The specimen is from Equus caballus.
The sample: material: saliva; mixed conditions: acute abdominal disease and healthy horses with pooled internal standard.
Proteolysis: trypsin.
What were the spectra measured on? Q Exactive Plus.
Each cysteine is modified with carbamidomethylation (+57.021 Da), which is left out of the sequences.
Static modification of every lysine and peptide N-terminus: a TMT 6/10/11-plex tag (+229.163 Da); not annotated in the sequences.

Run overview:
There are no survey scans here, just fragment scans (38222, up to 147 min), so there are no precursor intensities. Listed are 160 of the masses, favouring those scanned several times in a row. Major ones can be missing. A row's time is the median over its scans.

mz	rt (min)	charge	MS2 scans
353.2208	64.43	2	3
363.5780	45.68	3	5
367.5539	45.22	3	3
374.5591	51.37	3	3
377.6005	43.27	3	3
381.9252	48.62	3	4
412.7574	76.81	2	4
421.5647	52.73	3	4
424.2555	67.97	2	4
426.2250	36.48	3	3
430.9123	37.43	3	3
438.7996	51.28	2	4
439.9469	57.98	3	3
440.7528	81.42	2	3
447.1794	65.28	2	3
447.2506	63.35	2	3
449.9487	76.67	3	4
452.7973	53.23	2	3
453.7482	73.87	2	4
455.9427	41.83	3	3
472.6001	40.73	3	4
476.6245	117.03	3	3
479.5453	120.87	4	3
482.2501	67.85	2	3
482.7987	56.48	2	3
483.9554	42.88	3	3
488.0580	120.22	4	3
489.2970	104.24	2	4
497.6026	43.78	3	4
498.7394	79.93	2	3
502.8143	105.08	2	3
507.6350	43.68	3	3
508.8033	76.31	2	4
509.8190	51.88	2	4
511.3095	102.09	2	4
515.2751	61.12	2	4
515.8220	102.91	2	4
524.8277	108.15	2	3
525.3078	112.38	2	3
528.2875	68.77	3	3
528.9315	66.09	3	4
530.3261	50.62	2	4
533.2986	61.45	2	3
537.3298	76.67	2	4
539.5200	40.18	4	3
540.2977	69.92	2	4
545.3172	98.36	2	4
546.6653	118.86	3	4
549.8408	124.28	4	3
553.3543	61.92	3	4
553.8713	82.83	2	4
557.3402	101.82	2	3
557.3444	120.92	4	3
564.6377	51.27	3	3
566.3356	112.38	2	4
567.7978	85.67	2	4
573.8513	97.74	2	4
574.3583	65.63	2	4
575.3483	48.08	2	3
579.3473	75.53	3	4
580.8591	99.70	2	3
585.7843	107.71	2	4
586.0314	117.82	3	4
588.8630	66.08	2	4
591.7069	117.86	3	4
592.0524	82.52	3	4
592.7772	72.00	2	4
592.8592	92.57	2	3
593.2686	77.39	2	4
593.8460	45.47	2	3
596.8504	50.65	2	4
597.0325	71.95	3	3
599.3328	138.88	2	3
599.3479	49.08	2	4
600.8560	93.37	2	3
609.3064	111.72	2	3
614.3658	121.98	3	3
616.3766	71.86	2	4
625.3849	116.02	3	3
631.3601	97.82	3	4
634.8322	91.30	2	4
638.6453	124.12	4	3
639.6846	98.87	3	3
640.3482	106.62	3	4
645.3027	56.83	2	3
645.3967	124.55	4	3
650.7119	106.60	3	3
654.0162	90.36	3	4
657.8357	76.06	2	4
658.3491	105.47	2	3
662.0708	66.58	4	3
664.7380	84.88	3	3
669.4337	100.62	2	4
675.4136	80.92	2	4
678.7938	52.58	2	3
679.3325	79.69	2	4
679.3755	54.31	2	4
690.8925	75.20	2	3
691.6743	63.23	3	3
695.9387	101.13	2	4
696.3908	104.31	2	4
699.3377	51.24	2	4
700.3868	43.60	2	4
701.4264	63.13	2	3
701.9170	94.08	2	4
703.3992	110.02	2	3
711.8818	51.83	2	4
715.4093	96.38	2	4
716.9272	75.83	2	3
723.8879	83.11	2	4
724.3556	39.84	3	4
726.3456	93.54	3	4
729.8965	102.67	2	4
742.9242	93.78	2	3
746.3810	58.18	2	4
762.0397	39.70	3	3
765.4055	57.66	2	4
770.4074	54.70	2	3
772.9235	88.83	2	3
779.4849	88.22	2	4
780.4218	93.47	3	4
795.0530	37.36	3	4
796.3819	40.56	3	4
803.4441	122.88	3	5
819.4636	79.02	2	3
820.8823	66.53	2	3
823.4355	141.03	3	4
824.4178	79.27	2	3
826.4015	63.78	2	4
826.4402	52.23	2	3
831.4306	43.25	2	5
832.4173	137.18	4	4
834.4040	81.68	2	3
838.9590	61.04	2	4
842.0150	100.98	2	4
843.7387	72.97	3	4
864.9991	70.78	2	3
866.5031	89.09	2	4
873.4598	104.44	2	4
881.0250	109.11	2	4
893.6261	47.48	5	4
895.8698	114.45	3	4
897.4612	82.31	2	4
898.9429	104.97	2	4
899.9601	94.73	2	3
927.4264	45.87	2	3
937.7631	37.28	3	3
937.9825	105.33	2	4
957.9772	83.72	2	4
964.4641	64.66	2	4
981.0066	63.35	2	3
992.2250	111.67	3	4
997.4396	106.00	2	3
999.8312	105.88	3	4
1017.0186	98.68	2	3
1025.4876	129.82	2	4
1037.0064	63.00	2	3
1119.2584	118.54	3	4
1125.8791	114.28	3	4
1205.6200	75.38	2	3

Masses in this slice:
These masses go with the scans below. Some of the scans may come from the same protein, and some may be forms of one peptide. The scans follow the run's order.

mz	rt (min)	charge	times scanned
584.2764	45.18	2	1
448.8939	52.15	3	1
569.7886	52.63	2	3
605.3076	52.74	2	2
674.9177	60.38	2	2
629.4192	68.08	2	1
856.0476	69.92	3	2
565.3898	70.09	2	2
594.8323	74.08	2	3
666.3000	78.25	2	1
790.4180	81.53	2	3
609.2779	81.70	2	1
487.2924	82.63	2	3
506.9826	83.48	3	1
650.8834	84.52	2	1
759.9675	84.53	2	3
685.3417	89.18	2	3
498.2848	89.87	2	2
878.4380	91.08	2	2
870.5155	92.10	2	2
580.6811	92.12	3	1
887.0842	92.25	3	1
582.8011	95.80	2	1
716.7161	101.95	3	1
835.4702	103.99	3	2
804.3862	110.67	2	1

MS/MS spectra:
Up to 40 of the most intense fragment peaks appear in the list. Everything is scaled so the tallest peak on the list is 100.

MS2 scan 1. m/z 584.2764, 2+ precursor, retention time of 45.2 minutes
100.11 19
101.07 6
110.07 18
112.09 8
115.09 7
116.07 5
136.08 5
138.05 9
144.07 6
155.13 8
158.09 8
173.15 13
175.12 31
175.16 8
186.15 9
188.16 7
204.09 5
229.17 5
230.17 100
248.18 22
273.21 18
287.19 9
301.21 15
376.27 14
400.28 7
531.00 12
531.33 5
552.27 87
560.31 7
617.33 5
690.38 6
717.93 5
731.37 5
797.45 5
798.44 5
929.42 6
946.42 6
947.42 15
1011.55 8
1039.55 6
Peptide matches:
1. GLCGNM(ox)DR (0.85)
Protein: Fc gamma binding protein (FCGBP, A0A3Q2I7S8)
Identified fragments: 112.09 (Imm-R-17); 158.09 (y1-17); 175.12 (y1); 230.17 (cleaved tag); 287.19 (b1); 400.28 (b2); 552.27 (p-64^2); 560.31 (b3); 617.33 (b4); 731.37 (b5)

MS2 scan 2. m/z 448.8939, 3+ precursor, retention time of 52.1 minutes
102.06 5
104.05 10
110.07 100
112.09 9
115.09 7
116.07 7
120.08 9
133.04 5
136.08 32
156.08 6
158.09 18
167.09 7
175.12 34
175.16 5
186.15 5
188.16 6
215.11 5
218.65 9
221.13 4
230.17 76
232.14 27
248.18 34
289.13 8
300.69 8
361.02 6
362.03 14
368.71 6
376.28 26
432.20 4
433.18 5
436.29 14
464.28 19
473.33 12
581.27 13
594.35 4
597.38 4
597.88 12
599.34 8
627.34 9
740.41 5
Peptide matches:
1. PHYHSFDGR (0.99)
Protein: Fc gamma binding protein (FCGBP, A0A3Q2I7S8)
Identified fragments: 110.07 (Imm-H); 112.09 (Imm-R-17); 120.08 (Imm-F); 136.08 (Imm-Y); 158.09 (y1-17); 175.12 (y1); 215.11 (y2-17); 230.17 (cleaved tag); 232.14 (y2); 436.29 (a2); 464.28 (b2); 581.27 (y5); 599.34 (a3); 627.34 (b3)

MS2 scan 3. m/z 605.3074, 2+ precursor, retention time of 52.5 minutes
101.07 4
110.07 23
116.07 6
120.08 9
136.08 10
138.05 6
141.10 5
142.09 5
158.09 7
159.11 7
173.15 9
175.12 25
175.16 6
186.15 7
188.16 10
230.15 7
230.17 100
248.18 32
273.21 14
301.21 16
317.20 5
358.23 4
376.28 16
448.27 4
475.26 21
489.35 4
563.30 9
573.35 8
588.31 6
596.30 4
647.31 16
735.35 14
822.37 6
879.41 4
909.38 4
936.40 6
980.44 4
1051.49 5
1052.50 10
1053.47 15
Peptide matches:
1. AFDGDSNVR (0.99)
Protein: Fc gamma binding protein (FCGBP, A0A3Q2I7S8)
Identified fragments: 120.08 (Imm-F); 158.09 (y1-17); 175.12 (y1); 230.17 (cleaved tag); 273.21 (a1); 301.21 (b1); 448.27 (b2); 475.26 (y4); 563.30 (b3); 596.30 (p-18^2); 647.31 (y6); 735.35 (b5); 822.37 (b6)

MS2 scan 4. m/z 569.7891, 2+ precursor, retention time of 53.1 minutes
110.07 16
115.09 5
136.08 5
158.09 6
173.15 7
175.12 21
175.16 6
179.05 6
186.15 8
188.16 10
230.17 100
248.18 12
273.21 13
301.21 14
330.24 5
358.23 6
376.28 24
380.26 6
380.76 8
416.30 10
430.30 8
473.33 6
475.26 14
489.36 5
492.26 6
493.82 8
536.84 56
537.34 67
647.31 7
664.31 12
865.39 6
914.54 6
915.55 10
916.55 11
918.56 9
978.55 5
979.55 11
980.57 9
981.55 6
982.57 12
Against scan 3, this peptide measures about 71.04 Da lighter. Shared peaks include that scan's y1, y4 and y6. Shifted by that mass: that scan's b3 to 492.26 (b2 here), b5 to 664.31 (b4 here).
Peptide matches:
1. FDGDSNVR (0.65)
Protein: Fc gamma binding protein (FCGBP, A0A3Q2I7S8), if the peptide is right
Identified fragments: 158.09 (y1-17); 175.12 (y1); 230.17 (cleaved tag); 475.26 (y4); 492.26 (b2); 647.31 (y6); 664.31 (b4); 865.39 (b6)

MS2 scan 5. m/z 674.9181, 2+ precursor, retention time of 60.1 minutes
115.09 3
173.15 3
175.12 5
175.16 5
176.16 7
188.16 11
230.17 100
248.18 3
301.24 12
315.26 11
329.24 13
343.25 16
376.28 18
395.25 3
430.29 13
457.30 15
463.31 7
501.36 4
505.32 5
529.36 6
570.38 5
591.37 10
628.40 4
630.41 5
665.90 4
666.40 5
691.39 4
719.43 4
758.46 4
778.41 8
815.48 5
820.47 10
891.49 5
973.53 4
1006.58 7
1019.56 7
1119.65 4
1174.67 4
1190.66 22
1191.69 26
Peptide matches:
1. LSVTQGASK (0.90)
Protein: Fc gamma binding protein (FCGBP, A0A3Q2I7S8)
Identified fragments: 230.17 (cleaved tag); 315.26 (a1); 343.25 (b1); 376.28 (y1); 430.29 (b2); 463.31 (y2); 501.36 (a3); 529.36 (b3); 591.37 (y4); 630.41 (b4); 666.40 (p-17^2); 719.43 (y5); 758.46 (b5); 815.48 (b6); 820.47 (y6); 1006.58 (y8)

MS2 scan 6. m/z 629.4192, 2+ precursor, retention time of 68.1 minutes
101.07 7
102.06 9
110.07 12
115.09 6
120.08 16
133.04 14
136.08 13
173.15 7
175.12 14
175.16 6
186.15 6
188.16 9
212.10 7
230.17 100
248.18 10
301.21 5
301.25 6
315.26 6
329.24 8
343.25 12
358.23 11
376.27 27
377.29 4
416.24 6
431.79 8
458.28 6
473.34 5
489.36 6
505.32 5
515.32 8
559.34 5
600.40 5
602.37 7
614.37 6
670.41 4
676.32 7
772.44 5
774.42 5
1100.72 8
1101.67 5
Peptide matches:
1. QAAGIVIK (0.70)
Protein: Fc gamma binding protein (FCGBP, A0A3Q2I7S8), if the peptide is right
Identified fragments: 101.07 (Imm-Q); 230.17 (cleaved tag); 358.23 (b1); 376.27 (y1); 489.36 (y2); 670.41 (b5)

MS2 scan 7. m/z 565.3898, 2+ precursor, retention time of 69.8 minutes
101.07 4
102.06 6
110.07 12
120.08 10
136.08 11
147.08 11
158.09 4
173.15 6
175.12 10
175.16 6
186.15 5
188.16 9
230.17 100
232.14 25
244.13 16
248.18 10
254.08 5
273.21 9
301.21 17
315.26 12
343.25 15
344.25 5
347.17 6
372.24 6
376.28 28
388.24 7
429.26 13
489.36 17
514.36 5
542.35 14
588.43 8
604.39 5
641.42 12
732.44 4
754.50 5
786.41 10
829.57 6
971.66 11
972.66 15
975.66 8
Peptide matches:
1. AAGIVIK (0.99)
Protein: Fc gamma binding protein (FCGBP, A0A3Q2I7S8)
Identified fragments: 230.17 (cleaved tag); 273.21 (a1); 301.21 (b1); 344.25 (a2); 372.24 (b2); 376.28 (y1); 429.26 (b3); 489.36 (y2); 542.35 (b4); 588.43 (y3); 641.42 (b5); 754.50 (b6); 829.57 (y6)

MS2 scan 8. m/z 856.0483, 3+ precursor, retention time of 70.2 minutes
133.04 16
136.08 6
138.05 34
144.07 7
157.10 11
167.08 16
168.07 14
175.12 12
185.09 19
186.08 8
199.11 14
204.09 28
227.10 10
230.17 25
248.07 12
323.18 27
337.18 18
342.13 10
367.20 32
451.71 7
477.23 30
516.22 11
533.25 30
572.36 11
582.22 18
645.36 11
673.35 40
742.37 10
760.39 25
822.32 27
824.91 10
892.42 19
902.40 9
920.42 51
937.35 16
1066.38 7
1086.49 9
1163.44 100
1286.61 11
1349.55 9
Peptide matches:
1. SCPVSCPSLSVPEDCEPTCR (0.99)
Protein: Fc gamma binding protein (FCGBP, A0A3Q2I7S8)
Identified fragments: 133.04 (Imm-C(cam)); 157.10 (int PS-28); 167.08 (int PS-18); 175.12 (y1); 185.09 (int PS); 199.11 (int PT); 227.10 (int PE); 230.17 (cleaved tag); 248.07 (int SC); 342.13 (int PED); 477.23 (b2); 516.22 (y4-17); 533.25 (y4); 582.22 (y9^2); 645.36 (a4); 673.35 (b4); 742.37 (b5-18); 760.39 (b5); 822.32 (y6); 892.42 (a6); 902.40 (b6-18); 920.42 (b6); 937.35 (y7); 1066.38 (y8); 1086.49 (b8-18); 1163.44 (y9); 1286.61 (b10-18); 1349.55 (y11)

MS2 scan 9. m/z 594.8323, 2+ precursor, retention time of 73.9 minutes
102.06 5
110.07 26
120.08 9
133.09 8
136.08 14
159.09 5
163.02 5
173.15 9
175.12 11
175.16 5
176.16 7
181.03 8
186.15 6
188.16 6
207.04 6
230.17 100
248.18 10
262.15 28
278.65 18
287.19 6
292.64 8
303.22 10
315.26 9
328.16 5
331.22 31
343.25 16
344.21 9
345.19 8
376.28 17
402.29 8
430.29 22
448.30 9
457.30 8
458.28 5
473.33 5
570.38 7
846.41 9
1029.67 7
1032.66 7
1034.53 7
Peptide matches:
1. LPFQPDSR (0.45)
Protein: Fc gamma binding protein (FCGBP, A0A3Q2I7S8), if the peptide is right
Identified fragments: 120.08 (Imm-F); 175.12 (y1); 230.17 (cleaved tag); 262.15 (y2); 292.64 (y5-18^2); 315.26 (a1); 343.25 (b1); 846.41 (y7)

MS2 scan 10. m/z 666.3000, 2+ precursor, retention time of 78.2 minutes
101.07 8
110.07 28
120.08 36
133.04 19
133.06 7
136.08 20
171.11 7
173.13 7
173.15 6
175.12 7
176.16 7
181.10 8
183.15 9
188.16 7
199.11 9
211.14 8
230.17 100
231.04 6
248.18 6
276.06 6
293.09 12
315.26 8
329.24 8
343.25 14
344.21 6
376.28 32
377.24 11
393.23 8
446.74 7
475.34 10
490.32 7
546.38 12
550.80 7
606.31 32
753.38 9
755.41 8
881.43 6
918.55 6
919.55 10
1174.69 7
Peptide matches:
1. NFDFQGTCN (0.99)
Protein: Fc gamma binding protein (FCGBP, A0A3Q2I7S8)
Identified fragments: 101.07 (Imm-Q); 120.08 (Imm-F); 133.04 (Imm-C(cam)); 133.06 (y1); 230.17 (cleaved tag); 276.06 (y2-17); 293.09 (y2); 344.21 (b1); 606.31 (b3); 753.38 (b4); 881.43 (b5)

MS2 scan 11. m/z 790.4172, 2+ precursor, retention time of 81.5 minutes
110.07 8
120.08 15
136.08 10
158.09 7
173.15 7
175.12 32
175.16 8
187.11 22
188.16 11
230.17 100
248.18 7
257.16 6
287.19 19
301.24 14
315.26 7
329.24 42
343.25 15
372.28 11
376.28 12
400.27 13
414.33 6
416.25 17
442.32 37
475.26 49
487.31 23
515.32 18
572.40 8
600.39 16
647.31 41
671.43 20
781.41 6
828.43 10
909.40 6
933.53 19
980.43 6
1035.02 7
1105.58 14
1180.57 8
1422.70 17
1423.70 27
Compared with scan 3, the neutral mass is about 370.22 Da heavier. Shared peaks include that scan's y1, y4 and y6. Shifted by that mass: that scan's b1 to 671.43 (b5 here), b3 to 933.53 (b7 here), b5 to 1105.58 (b9 here).
Peptide matches:
1. GLSLAFDGDSNVR (0.99)
Protein: Fc gamma binding protein (FCGBP, A0A3Q2I7S8)
Identified fragments: 120.08 (Imm-F); 158.09 (y1-17); 175.12 (y1); 230.17 (cleaved tag); 257.16 (y2-17); 287.19 (b1); 372.28 (a2); 400.27 (b2); 475.26 (y4); 487.31 (b3); 572.40 (a4); 600.39 (b4); 647.31 (y6); 671.43 (b5); 781.41 (p-18^2); 909.40 (y8); 933.53 (b7); 980.43 (y9); 1105.58 (b9); 1180.57 (y11)

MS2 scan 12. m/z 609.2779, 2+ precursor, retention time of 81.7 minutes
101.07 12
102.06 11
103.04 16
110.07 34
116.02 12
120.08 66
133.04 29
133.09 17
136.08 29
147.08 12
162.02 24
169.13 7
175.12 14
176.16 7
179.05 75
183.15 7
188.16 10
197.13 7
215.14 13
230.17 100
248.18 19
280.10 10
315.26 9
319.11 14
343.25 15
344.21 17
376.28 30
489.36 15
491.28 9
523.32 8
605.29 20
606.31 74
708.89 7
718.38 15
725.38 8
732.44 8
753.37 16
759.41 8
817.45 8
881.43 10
Compared with scan 10, the neutral mass is about 114.04 Da lighter. Recurring here: scan 10's b1, b3, b4 and b5. Moved by the same mass: scan 10's y2 to 179.05 (y1 here).
Peptide matches:
1. NFDFQGTC (0.99)
Protein: Fc gamma binding protein (FCGBP, A0A3Q2I7S8)
Identified fragments: 101.07 (Imm-Q); 120.08 (Imm-F); 133.04 (Imm-C(cam)); 179.05 (y1); 230.17 (cleaved tag); 280.10 (y2); 319.11 (y3-18); 344.21 (b1); 491.28 (b2); 606.31 (b3); 725.38 (a4); 753.37 (b4); 881.43 (b5)

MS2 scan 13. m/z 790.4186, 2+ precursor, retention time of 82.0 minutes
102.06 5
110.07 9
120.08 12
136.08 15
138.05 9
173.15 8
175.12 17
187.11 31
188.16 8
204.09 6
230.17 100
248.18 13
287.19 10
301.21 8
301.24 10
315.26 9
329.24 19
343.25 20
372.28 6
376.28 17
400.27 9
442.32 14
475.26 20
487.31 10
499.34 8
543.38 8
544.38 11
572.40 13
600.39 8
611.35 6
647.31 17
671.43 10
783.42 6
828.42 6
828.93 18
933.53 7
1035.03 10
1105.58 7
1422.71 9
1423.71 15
Same precursor as scan 11. Shared peaks include that scan's b3, b4, b5, b7, b9, y1, y4 and y6.
Peptide matches:
1. GLSLAFDGDSNVR (0.99)
Protein: Fc gamma binding protein (FCGBP, A0A3Q2I7S8)
Identified fragments: 120.08 (Imm-F); 175.12 (y1); 230.17 (cleaved tag); 287.19 (b1); 372.28 (a2); 400.27 (b2); 475.26 (y4); 487.31 (b3); 572.40 (a4); 600.39 (b4); 647.31 (y6); 671.43 (b5); 933.53 (b7); 1105.58 (b9)

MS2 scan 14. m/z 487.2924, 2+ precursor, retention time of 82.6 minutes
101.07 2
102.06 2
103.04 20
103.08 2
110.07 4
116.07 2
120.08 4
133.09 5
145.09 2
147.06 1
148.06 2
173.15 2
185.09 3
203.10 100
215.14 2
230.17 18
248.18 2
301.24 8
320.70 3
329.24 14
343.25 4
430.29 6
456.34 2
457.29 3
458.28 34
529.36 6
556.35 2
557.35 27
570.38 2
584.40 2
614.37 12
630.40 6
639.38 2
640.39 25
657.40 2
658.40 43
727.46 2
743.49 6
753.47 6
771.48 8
Peptide matches:
1. VEVTLPS (0.95)
Protein: Fc gamma binding protein (FCGBP, A0A3Q2I7S8)
Identified fragments: 102.06 (Imm-E); 185.09 (y2-18); 203.10 (y2); 215.14 (int TL); 230.17 (cleaved tag); 301.24 (a1); 329.24 (b1); 430.29 (a2); 458.28 (b2); 529.36 (a3); 557.35 (b3); 630.40 (a4); 640.39 (b4-18); 658.40 (b4); 743.49 (a5); 753.47 (b5-18); 771.48 (b5)

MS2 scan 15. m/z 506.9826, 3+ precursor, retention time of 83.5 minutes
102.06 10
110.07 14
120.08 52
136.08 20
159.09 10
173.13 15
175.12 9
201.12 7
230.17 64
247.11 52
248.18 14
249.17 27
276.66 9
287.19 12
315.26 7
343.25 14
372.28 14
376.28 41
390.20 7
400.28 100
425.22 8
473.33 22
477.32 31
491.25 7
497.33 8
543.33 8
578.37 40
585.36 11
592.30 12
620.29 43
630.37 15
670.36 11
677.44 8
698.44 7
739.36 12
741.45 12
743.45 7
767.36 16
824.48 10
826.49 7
Peptide matches:
1. GLPPFTVTTK (0.99)
Protein: Fc gamma binding protein (FCGBP, A0A3Q2I7S8)
Identified fragments: 120.08 (Imm-F); 173.13 (int TV-28); 201.12 (int TV); 230.17 (cleaved tag); 287.19 (b1); 372.28 (a2); 376.28 (y1); 400.28 (b2); 477.32 (y2); 497.33 (b3); 578.37 (y3); 677.44 (y4); 741.45 (b5); 824.48 (b6-18)

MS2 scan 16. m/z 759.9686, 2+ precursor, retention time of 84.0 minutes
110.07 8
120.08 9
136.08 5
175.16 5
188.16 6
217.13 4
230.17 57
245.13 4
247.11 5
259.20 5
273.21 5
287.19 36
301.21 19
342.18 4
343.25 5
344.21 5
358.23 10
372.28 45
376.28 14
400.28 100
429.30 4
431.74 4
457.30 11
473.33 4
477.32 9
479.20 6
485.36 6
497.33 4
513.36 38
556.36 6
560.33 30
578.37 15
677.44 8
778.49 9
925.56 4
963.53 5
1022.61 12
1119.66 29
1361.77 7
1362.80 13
The same neutral mass as scan 15, at another charge. The peaks in common include that scan's b1, b2, b3, y1, y2, y3 and y4.
Peptide matches:
1. GLPPFTVTTK (0.99)
Protein: Fc gamma binding protein (FCGBP, A0A3Q2I7S8)
Identified fragments: 120.08 (Imm-F); 217.13 (int PF-28); 230.17 (cleaved tag); 245.13 (int PF); 259.20 (a1); 287.19 (b1); 342.18 (int PPF); 372.28 (a2); 376.28 (y1); 400.28 (b2); 477.32 (y2); 497.33 (b3); 560.33 (y8^2); 578.37 (y3); 677.44 (y4); 778.49 (y5); 925.56 (y6); 1022.61 (y7); 1119.66 (y8)

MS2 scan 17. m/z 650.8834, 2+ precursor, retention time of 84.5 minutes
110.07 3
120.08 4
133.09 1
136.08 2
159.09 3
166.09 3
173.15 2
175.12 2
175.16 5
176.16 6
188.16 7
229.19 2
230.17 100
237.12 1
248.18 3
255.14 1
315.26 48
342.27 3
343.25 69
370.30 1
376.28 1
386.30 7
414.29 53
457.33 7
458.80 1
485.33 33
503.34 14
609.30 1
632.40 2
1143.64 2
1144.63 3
Peptide matches: unidentified

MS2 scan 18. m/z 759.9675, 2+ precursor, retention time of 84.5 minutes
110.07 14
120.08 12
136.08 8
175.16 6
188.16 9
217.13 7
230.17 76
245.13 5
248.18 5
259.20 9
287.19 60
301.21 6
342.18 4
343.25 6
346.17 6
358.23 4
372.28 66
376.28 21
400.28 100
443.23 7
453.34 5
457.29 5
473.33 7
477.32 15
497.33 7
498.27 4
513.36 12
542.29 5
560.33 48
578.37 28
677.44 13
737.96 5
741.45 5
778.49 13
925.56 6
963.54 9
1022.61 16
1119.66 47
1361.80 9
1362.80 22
The same precursor as scan 16. Shared peaks include that scan's y2, y3, y4, y5, y6, y7, y8 and y8^2.
Peptide matches:
1. GLPPFTVTTK (0.99)
Protein: Fc gamma binding protein (FCGBP, A0A3Q2I7S8)
Identified fragments: 120.08 (Imm-F); 217.13 (int PF-28); 230.17 (cleaved tag); 245.13 (int PF); 259.20 (a1); 287.19 (b1); 342.18 (int PPF); 346.17 (int PFT); 372.28 (a2); 376.28 (y1); 400.28 (b2); 443.23 (int PPFT); 477.32 (y2); 497.33 (b3); 542.29 (int PPFTV); 560.33 (y8^2); 578.37 (y3); 677.44 (y4); 741.45 (b5); 778.49 (y5); 925.56 (y6); 1022.61 (y7); 1119.66 (y8)

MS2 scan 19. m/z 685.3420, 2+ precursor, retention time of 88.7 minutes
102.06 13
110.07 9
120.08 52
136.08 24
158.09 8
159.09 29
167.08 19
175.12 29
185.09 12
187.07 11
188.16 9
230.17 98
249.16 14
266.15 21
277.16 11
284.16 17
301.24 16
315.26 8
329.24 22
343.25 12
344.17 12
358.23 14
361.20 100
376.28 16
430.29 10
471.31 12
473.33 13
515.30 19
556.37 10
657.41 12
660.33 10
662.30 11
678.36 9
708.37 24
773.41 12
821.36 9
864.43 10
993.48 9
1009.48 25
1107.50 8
Peptide matches:
1. VTYDWDWR (0.99)
Protein: Fc gamma binding protein (FCGBP, A0A3Q2I7S8)
Identified fragments: 136.08 (Imm-Y); 158.09 (y1-17); 159.09 (Imm-W); 175.12 (y1); 230.17 (cleaved tag); 301.24 (a1); 329.24 (b1); 361.20 (y2); 430.29 (b2); 662.30 (y4); 708.37 (b4); 1009.48 (b6)

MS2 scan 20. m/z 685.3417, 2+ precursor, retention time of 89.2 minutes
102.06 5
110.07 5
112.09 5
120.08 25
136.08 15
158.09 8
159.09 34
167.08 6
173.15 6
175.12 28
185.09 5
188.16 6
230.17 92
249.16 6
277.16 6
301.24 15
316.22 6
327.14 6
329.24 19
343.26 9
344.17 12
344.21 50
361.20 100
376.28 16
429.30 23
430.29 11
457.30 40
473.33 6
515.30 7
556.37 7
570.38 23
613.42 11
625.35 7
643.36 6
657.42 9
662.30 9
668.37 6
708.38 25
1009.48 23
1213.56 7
The same precursor as scan 19. The peaks in common include scan 19's b1, b2, b4, b6, y1, y2 and y4.
Peptide matches:
1. VTYDWDWR (0.99)
Protein: Fc gamma binding protein (FCGBP, A0A3Q2I7S8)
Identified fragments: 112.09 (Imm-R-17); 136.08 (Imm-Y); 158.09 (y1-17); 159.09 (Imm-W); 175.12 (y1); 230.17 (cleaved tag); 301.24 (a1); 329.24 (b1); 344.17 (y2-17); 361.20 (y2); 430.29 (b2); 662.30 (y4); 708.38 (b4); 1009.48 (b6)

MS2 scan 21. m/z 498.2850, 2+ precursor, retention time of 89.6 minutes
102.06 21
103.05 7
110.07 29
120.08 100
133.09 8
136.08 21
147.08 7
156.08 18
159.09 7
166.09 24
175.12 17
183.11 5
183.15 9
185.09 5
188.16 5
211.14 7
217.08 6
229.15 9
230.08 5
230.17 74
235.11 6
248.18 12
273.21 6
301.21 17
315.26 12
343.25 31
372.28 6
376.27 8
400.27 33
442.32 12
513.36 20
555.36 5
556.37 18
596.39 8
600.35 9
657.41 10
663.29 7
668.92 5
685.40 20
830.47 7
Peptide matches:
1. AVLTTDF (0.90)
Protein: Fc gamma binding protein (FCGBP, A0A3Q2I7S8)
Identified fragments: 120.08 (Imm-F); 166.09 (y1); 230.17 (cleaved tag); 273.21 (a1); 301.21 (b1); 372.28 (a2); 400.27 (b2); 513.36 (b3); 596.39 (b4-18); 830.47 (b6)

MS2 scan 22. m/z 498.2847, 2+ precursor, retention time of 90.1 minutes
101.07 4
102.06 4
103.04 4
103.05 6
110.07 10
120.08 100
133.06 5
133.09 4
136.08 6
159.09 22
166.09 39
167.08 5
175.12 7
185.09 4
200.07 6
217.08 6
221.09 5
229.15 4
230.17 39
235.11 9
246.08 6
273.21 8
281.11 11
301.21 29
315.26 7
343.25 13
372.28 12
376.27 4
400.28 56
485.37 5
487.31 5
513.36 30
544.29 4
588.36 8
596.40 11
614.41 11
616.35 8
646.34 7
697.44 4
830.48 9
Same precursor as scan 21. Shared peaks include scan 21's b1, b2, b3, b6 and y1.
Peptide matches:
1. AVLTTDF (0.99)
Protein: Fc gamma binding protein (FCGBP, A0A3Q2I7S8)
Identified fragments: 120.08 (Imm-F); 166.09 (y1); 217.08 (int TD); 230.17 (cleaved tag); 273.21 (a1); 281.11 (y2); 301.21 (b1); 372.28 (a2); 400.28 (b2); 485.37 (a3); 513.36 (b3); 596.40 (b4-18); 614.41 (b4); 830.48 (b6)

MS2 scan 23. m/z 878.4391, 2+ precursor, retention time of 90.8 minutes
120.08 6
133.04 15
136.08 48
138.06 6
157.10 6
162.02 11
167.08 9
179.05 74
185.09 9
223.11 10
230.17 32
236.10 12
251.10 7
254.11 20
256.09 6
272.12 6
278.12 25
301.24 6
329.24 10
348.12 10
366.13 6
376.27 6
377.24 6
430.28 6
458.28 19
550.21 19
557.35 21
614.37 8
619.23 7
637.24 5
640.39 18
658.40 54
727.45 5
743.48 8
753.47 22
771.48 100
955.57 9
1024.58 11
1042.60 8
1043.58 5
Against scan 14, this peptide measures about 782.29 Da heavier. The peaks in common include scan 14's b1, b2, b3, b4 and b5.
Peptide matches:
1. VEVTLPSSYDSAVC (0.99)
Protein: Fc gamma binding protein (FCGBP, A0A3Q2I7S8)
Identified fragments: 133.04 (Imm-C(cam)); 136.08 (Imm-Y); 157.10 (int PS-28); 167.08 (int PS-18); 179.05 (y1); 185.09 (int PS); 223.11 (int SY-28); 230.17 (cleaved tag); 251.10 (int SY); 254.11 (int PSS-18); 272.12 (int PSS); 278.12 (y2); 301.24 (a1); 329.24 (b1); 348.12 (int SYD-18); 366.13 (int SYD); 430.28 (a2); 458.28 (b2); 550.21 (int PSSYD); 557.35 (b3); 637.24 (int PSSYDS); 640.39 (b4-18); 658.40 (b4); 743.48 (a5); 753.47 (b5-18); 771.48 (b5); 955.57 (b7); 1024.58 (b8-18); 1042.60 (b8)

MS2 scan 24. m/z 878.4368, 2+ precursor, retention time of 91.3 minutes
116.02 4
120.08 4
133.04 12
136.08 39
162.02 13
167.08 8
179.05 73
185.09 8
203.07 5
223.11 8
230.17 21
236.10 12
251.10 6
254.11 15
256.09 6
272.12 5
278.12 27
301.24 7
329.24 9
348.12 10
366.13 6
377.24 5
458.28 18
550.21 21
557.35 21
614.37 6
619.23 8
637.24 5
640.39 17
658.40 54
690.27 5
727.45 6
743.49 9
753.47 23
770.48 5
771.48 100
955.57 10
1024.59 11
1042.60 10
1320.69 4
The same precursor as scan 23. The peaks in common include that scan's b2, b3, b4, b5, b7, b8, y1 and y2.
Peptide matches:
1. VEVTLPSSYDSAVC (0.99)
Protein: Fc gamma binding protein (FCGBP, A0A3Q2I7S8)
Identified fragments: 133.04 (Imm-C(cam)); 136.08 (Imm-Y); 167.08 (int PS-18); 179.05 (y1); 185.09 (int PS); 203.07 (int DS); 223.11 (int SY-28); 230.17 (cleaved tag); 251.10 (int SY); 254.11 (int PSS-18); 272.12 (int PSS); 278.12 (y2); 301.24 (a1); 329.24 (b1); 348.12 (int SYD-18); 366.13 (int SYD); 458.28 (b2); 550.21 (int PSSYD); 557.35 (b3); 637.24 (int PSSYDS); 640.39 (b4-18); 658.40 (b4); 743.49 (a5); 753.47 (b5-18); 771.48 (b5); 955.57 (b7); 1024.59 (b8-18); 1042.60 (b8); 1320.69 (b10)

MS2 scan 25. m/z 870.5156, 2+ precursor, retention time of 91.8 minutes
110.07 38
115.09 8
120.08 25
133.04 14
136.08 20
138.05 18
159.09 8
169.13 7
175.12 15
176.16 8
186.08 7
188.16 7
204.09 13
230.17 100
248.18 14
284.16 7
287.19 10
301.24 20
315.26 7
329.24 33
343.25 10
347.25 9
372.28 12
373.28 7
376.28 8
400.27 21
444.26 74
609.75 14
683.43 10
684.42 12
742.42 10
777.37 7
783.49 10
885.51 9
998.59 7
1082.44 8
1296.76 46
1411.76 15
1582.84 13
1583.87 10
Peptide matches:
1. VN(deam)GVLTALPVSVAGGR (0.75)
Protein: Fc gamma binding protein (FCGBP, A0A3Q2I7S8), if the peptide is right
Identified fragments: 175.12 (y1); 230.17 (cleaved tag); 284.16 (int PVS); 301.24 (a1); 329.24 (b1); 444.26 (b2); 742.42 (y8); 885.51 (b7); 1296.76 (y14)

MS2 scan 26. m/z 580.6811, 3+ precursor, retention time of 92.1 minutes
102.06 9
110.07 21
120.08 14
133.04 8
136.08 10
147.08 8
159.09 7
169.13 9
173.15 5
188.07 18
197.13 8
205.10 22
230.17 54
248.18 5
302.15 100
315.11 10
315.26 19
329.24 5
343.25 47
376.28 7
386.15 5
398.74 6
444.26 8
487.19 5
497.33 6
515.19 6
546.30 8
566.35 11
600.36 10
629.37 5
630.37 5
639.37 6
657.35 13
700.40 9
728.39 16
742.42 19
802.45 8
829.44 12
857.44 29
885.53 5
Peptide matches:
1. VN(deam)GVLTALPVSVAGGR (0.60)
Protein: Fc gamma binding protein (FCGBP, A0A3Q2I7S8), if the peptide is right
Identified fragments: 230.17 (cleaved tag); 329.24 (b1); 444.26 (b2); 546.30 (y6); 600.36 (b4); 742.42 (y8); 885.53 (b7)

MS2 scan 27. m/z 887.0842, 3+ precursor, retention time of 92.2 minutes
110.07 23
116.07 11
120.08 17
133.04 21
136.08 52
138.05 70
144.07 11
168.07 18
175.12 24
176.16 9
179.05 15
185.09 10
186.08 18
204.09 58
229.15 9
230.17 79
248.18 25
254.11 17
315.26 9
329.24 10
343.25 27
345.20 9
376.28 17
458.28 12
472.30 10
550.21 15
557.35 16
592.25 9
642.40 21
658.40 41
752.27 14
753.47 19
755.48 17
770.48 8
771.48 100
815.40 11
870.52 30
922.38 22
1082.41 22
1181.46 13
Compared with scan 23, the neutral mass is about 903.37 Da heavier. Shared peaks include that scan's b1, b2, b3, b4 and b5. Moved by the same mass: scan 23's y1 to 1082.41 (y9 here).
Peptide matches:
1. VEVTLPSSYDSAVCGLCGNMDR (0.90)
Protein: Fc gamma binding protein (FCGBP, A0A3Q2I7S8)
Identified fragments: 133.04 (Imm-C(cam)); 136.08 (Imm-Y); 175.12 (y1); 230.17 (cleaved tag); 329.24 (b1); 458.28 (b2); 550.21 (int PSSYD); 557.35 (b3); 592.25 (y5); 658.40 (b4); 752.27 (y6); 753.47 (b5-18); 771.48 (b5); 922.38 (y8); 1082.41 (y9)

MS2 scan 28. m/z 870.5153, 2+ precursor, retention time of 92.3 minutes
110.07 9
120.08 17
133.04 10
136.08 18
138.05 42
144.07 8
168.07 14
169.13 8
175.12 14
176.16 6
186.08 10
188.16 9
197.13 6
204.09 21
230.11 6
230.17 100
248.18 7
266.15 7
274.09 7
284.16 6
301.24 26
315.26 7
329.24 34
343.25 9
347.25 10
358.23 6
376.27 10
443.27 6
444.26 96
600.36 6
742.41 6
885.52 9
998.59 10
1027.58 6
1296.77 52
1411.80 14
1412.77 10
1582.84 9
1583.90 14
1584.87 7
Peptide matches:
1. VN(deam)GVLTALPVSVAGGR (0.85)
Protein: Fc gamma binding protein (FCGBP, A0A3Q2I7S8)
Identified fragments: 169.13 (int PV-28); 175.12 (y1); 197.13 (int PV); 230.17 (cleaved tag); 266.15 (int PVS-18); 284.16 (int PVS); 301.24 (a1); 329.24 (b1); 444.26 (b2); 600.36 (b4); 742.41 (y8); 885.52 (b7); 998.59 (b8); 1027.58 (y11); 1296.77 (y14); 1411.80 (y15)

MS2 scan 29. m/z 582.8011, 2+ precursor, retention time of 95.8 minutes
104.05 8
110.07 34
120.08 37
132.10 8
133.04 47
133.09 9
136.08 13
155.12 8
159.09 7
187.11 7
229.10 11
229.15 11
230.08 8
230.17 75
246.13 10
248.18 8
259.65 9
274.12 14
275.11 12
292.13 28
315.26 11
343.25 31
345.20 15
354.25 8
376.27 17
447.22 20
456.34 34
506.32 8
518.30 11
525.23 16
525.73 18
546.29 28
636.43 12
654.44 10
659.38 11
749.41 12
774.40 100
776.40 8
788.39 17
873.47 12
Peptide matches:
1. GCVLDVCL (0.99)
Protein: Fc gamma binding protein (FCGBP, A0A3Q2I7S8)
Identified fragments: 132.10 (y1); 133.04 (Imm-C(cam)); 230.17 (cleaved tag); 274.12 (y2-18); 292.13 (y2); 447.22 (b2); 518.30 (a3); 546.29 (b3); 659.38 (b4); 774.40 (b5); 873.47 (b6)

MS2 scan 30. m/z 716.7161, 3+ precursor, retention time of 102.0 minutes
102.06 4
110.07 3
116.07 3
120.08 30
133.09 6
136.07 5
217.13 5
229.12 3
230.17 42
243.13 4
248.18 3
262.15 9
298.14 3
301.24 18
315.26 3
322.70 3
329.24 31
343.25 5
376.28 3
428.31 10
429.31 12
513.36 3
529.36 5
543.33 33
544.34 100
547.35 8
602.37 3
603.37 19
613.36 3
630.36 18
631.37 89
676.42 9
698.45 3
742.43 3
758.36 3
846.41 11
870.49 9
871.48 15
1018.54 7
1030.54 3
Peptide matches:
1. LQVDGEFVALPFQPDSR selected as M+1 (0.75)
Protein: Fc gamma binding protein (FCGBP, A0A3Q2I7S8), if the peptide is right
Identified fragments: 102.06 (Imm-E); 120.08 (Imm-F); 230.17 (cleaved tag); 262.15 (y2); 315.26 (a1); 343.25 (b1); 742.43 (b5); 846.41 (y7); 871.48 (b6); 1018.54 (b7); 1030.54 (y9)

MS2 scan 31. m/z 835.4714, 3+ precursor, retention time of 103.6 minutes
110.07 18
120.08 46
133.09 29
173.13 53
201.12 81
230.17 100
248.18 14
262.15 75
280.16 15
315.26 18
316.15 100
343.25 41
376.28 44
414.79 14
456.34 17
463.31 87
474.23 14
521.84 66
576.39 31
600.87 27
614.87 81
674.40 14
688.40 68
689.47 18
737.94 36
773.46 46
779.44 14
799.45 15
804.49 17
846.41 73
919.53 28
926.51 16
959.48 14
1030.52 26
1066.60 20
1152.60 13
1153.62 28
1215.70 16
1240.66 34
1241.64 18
Peptide matches:
1. KLQVDGEFVALPFQPDSR (0.99)
Protein: Fc gamma binding protein (FCGBP, A0A3Q2I7S8)
Identified fragments: 120.08 (Imm-F); 230.17 (cleaved tag); 262.15 (y2); 414.79 (b3^2); 474.23 (y4); 521.84 (b5^2); 614.87 (b7^2); 688.40 (b8^2); 737.94 (b9^2); 773.46 (b10^2); 846.41 (y7); 959.48 (y8); 1030.52 (y9)

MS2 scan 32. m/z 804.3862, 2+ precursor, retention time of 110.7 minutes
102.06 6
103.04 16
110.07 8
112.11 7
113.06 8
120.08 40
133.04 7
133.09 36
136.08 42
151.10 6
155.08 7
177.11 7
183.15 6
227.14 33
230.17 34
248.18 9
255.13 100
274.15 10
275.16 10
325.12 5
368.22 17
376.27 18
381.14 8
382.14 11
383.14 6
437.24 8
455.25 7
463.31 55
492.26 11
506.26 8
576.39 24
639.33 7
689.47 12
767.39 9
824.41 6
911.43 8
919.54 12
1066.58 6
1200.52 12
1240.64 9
Peptide matches:
1. FDFQGSCEYLL (0.75)
Protein: Fc gamma binding protein (FCGBP, A0A3Q2I7S8), if the peptide is right
Identified fragments: 102.06 (Imm-E); 120.08 (Imm-F); 133.04 (Imm-C(cam)); 136.08 (Imm-Y); 230.17 (cleaved tag); 492.26 (b2); 639.33 (b3); 767.39 (b4); 824.41 (b5); 911.43 (b6); 1200.52 (b8)

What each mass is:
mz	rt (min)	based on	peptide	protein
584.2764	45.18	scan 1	GLCGNM(ox)DR	FCGBP
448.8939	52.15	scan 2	PHYHSFDGR	FCGBP
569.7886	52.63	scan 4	FDGDSNVR (uncertain)	FCGBP, if the peptide is right
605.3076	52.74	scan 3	AFDGDSNVR	FCGBP
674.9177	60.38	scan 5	LSVTQGASK	FCGBP
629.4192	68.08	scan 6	QAAGIVIK (uncertain)	FCGBP, if the peptide is right
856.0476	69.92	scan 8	SCPVSCPSLSVPEDCEPTCR	FCGBP
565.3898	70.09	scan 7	AAGIVIK	FCGBP
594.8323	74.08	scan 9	LPFQPDSR (only a guess)	FCGBP, if the peptide is right
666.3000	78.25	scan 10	NFDFQGTCN	FCGBP
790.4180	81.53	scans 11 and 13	GLSLAFDGDSNVR	FCGBP
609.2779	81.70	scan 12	NFDFQGTC	FCGBP
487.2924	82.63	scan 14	VEVTLPS	FCGBP
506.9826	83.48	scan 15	GLPPFTVTTK	FCGBP
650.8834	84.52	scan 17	unassigned	-
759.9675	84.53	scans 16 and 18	GLPPFTVTTK	FCGBP
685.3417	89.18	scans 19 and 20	VTYDWDWR	FCGBP
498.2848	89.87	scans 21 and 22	AVLTTDF	FCGBP
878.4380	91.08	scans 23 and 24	VEVTLPSSYDSAVC	FCGBP
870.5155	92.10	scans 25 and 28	VN(deam)GVLTALPVSVAGGR	FCGBP
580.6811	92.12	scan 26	VN(deam)GVLTALPVSVAGGR (uncertain)	FCGBP, if the peptide is right
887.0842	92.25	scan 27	VEVTLPSSYDSAVCGLCGNMDR	FCGBP
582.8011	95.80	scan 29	GCVLDVCL	FCGBP
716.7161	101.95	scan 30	LQVDGEFVALPFQPDSR selected as M+1 (uncertain)	FCGBP, if the peptide is right
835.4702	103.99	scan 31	KLQVDGEFVALPFQPDSR	FCGBP
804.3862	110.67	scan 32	FDFQGSCEYLL (uncertain)	FCGBP, if the peptide is right

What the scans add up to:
- Scans 1, 2, 3, 5, 7, 8, 10, 11, 12, 13, 14, 15, 16, 18, 19, 20, 21, 22, 23, 24, 27, 28, 29 and 31: 18 peptides of Fc gamma binding protein (FCGBP, A0A3Q2I7S8). These scans cover residues 1378-1395, 1410-1419, 1455-1486, 1490-1519, 1603-1610, 1631-1637, 1849-1866, 1883-1895 and 2048-2067 of its 2702 residues. Scans 4, 6, 9, 25, 26, 30 and 32 may belong here too.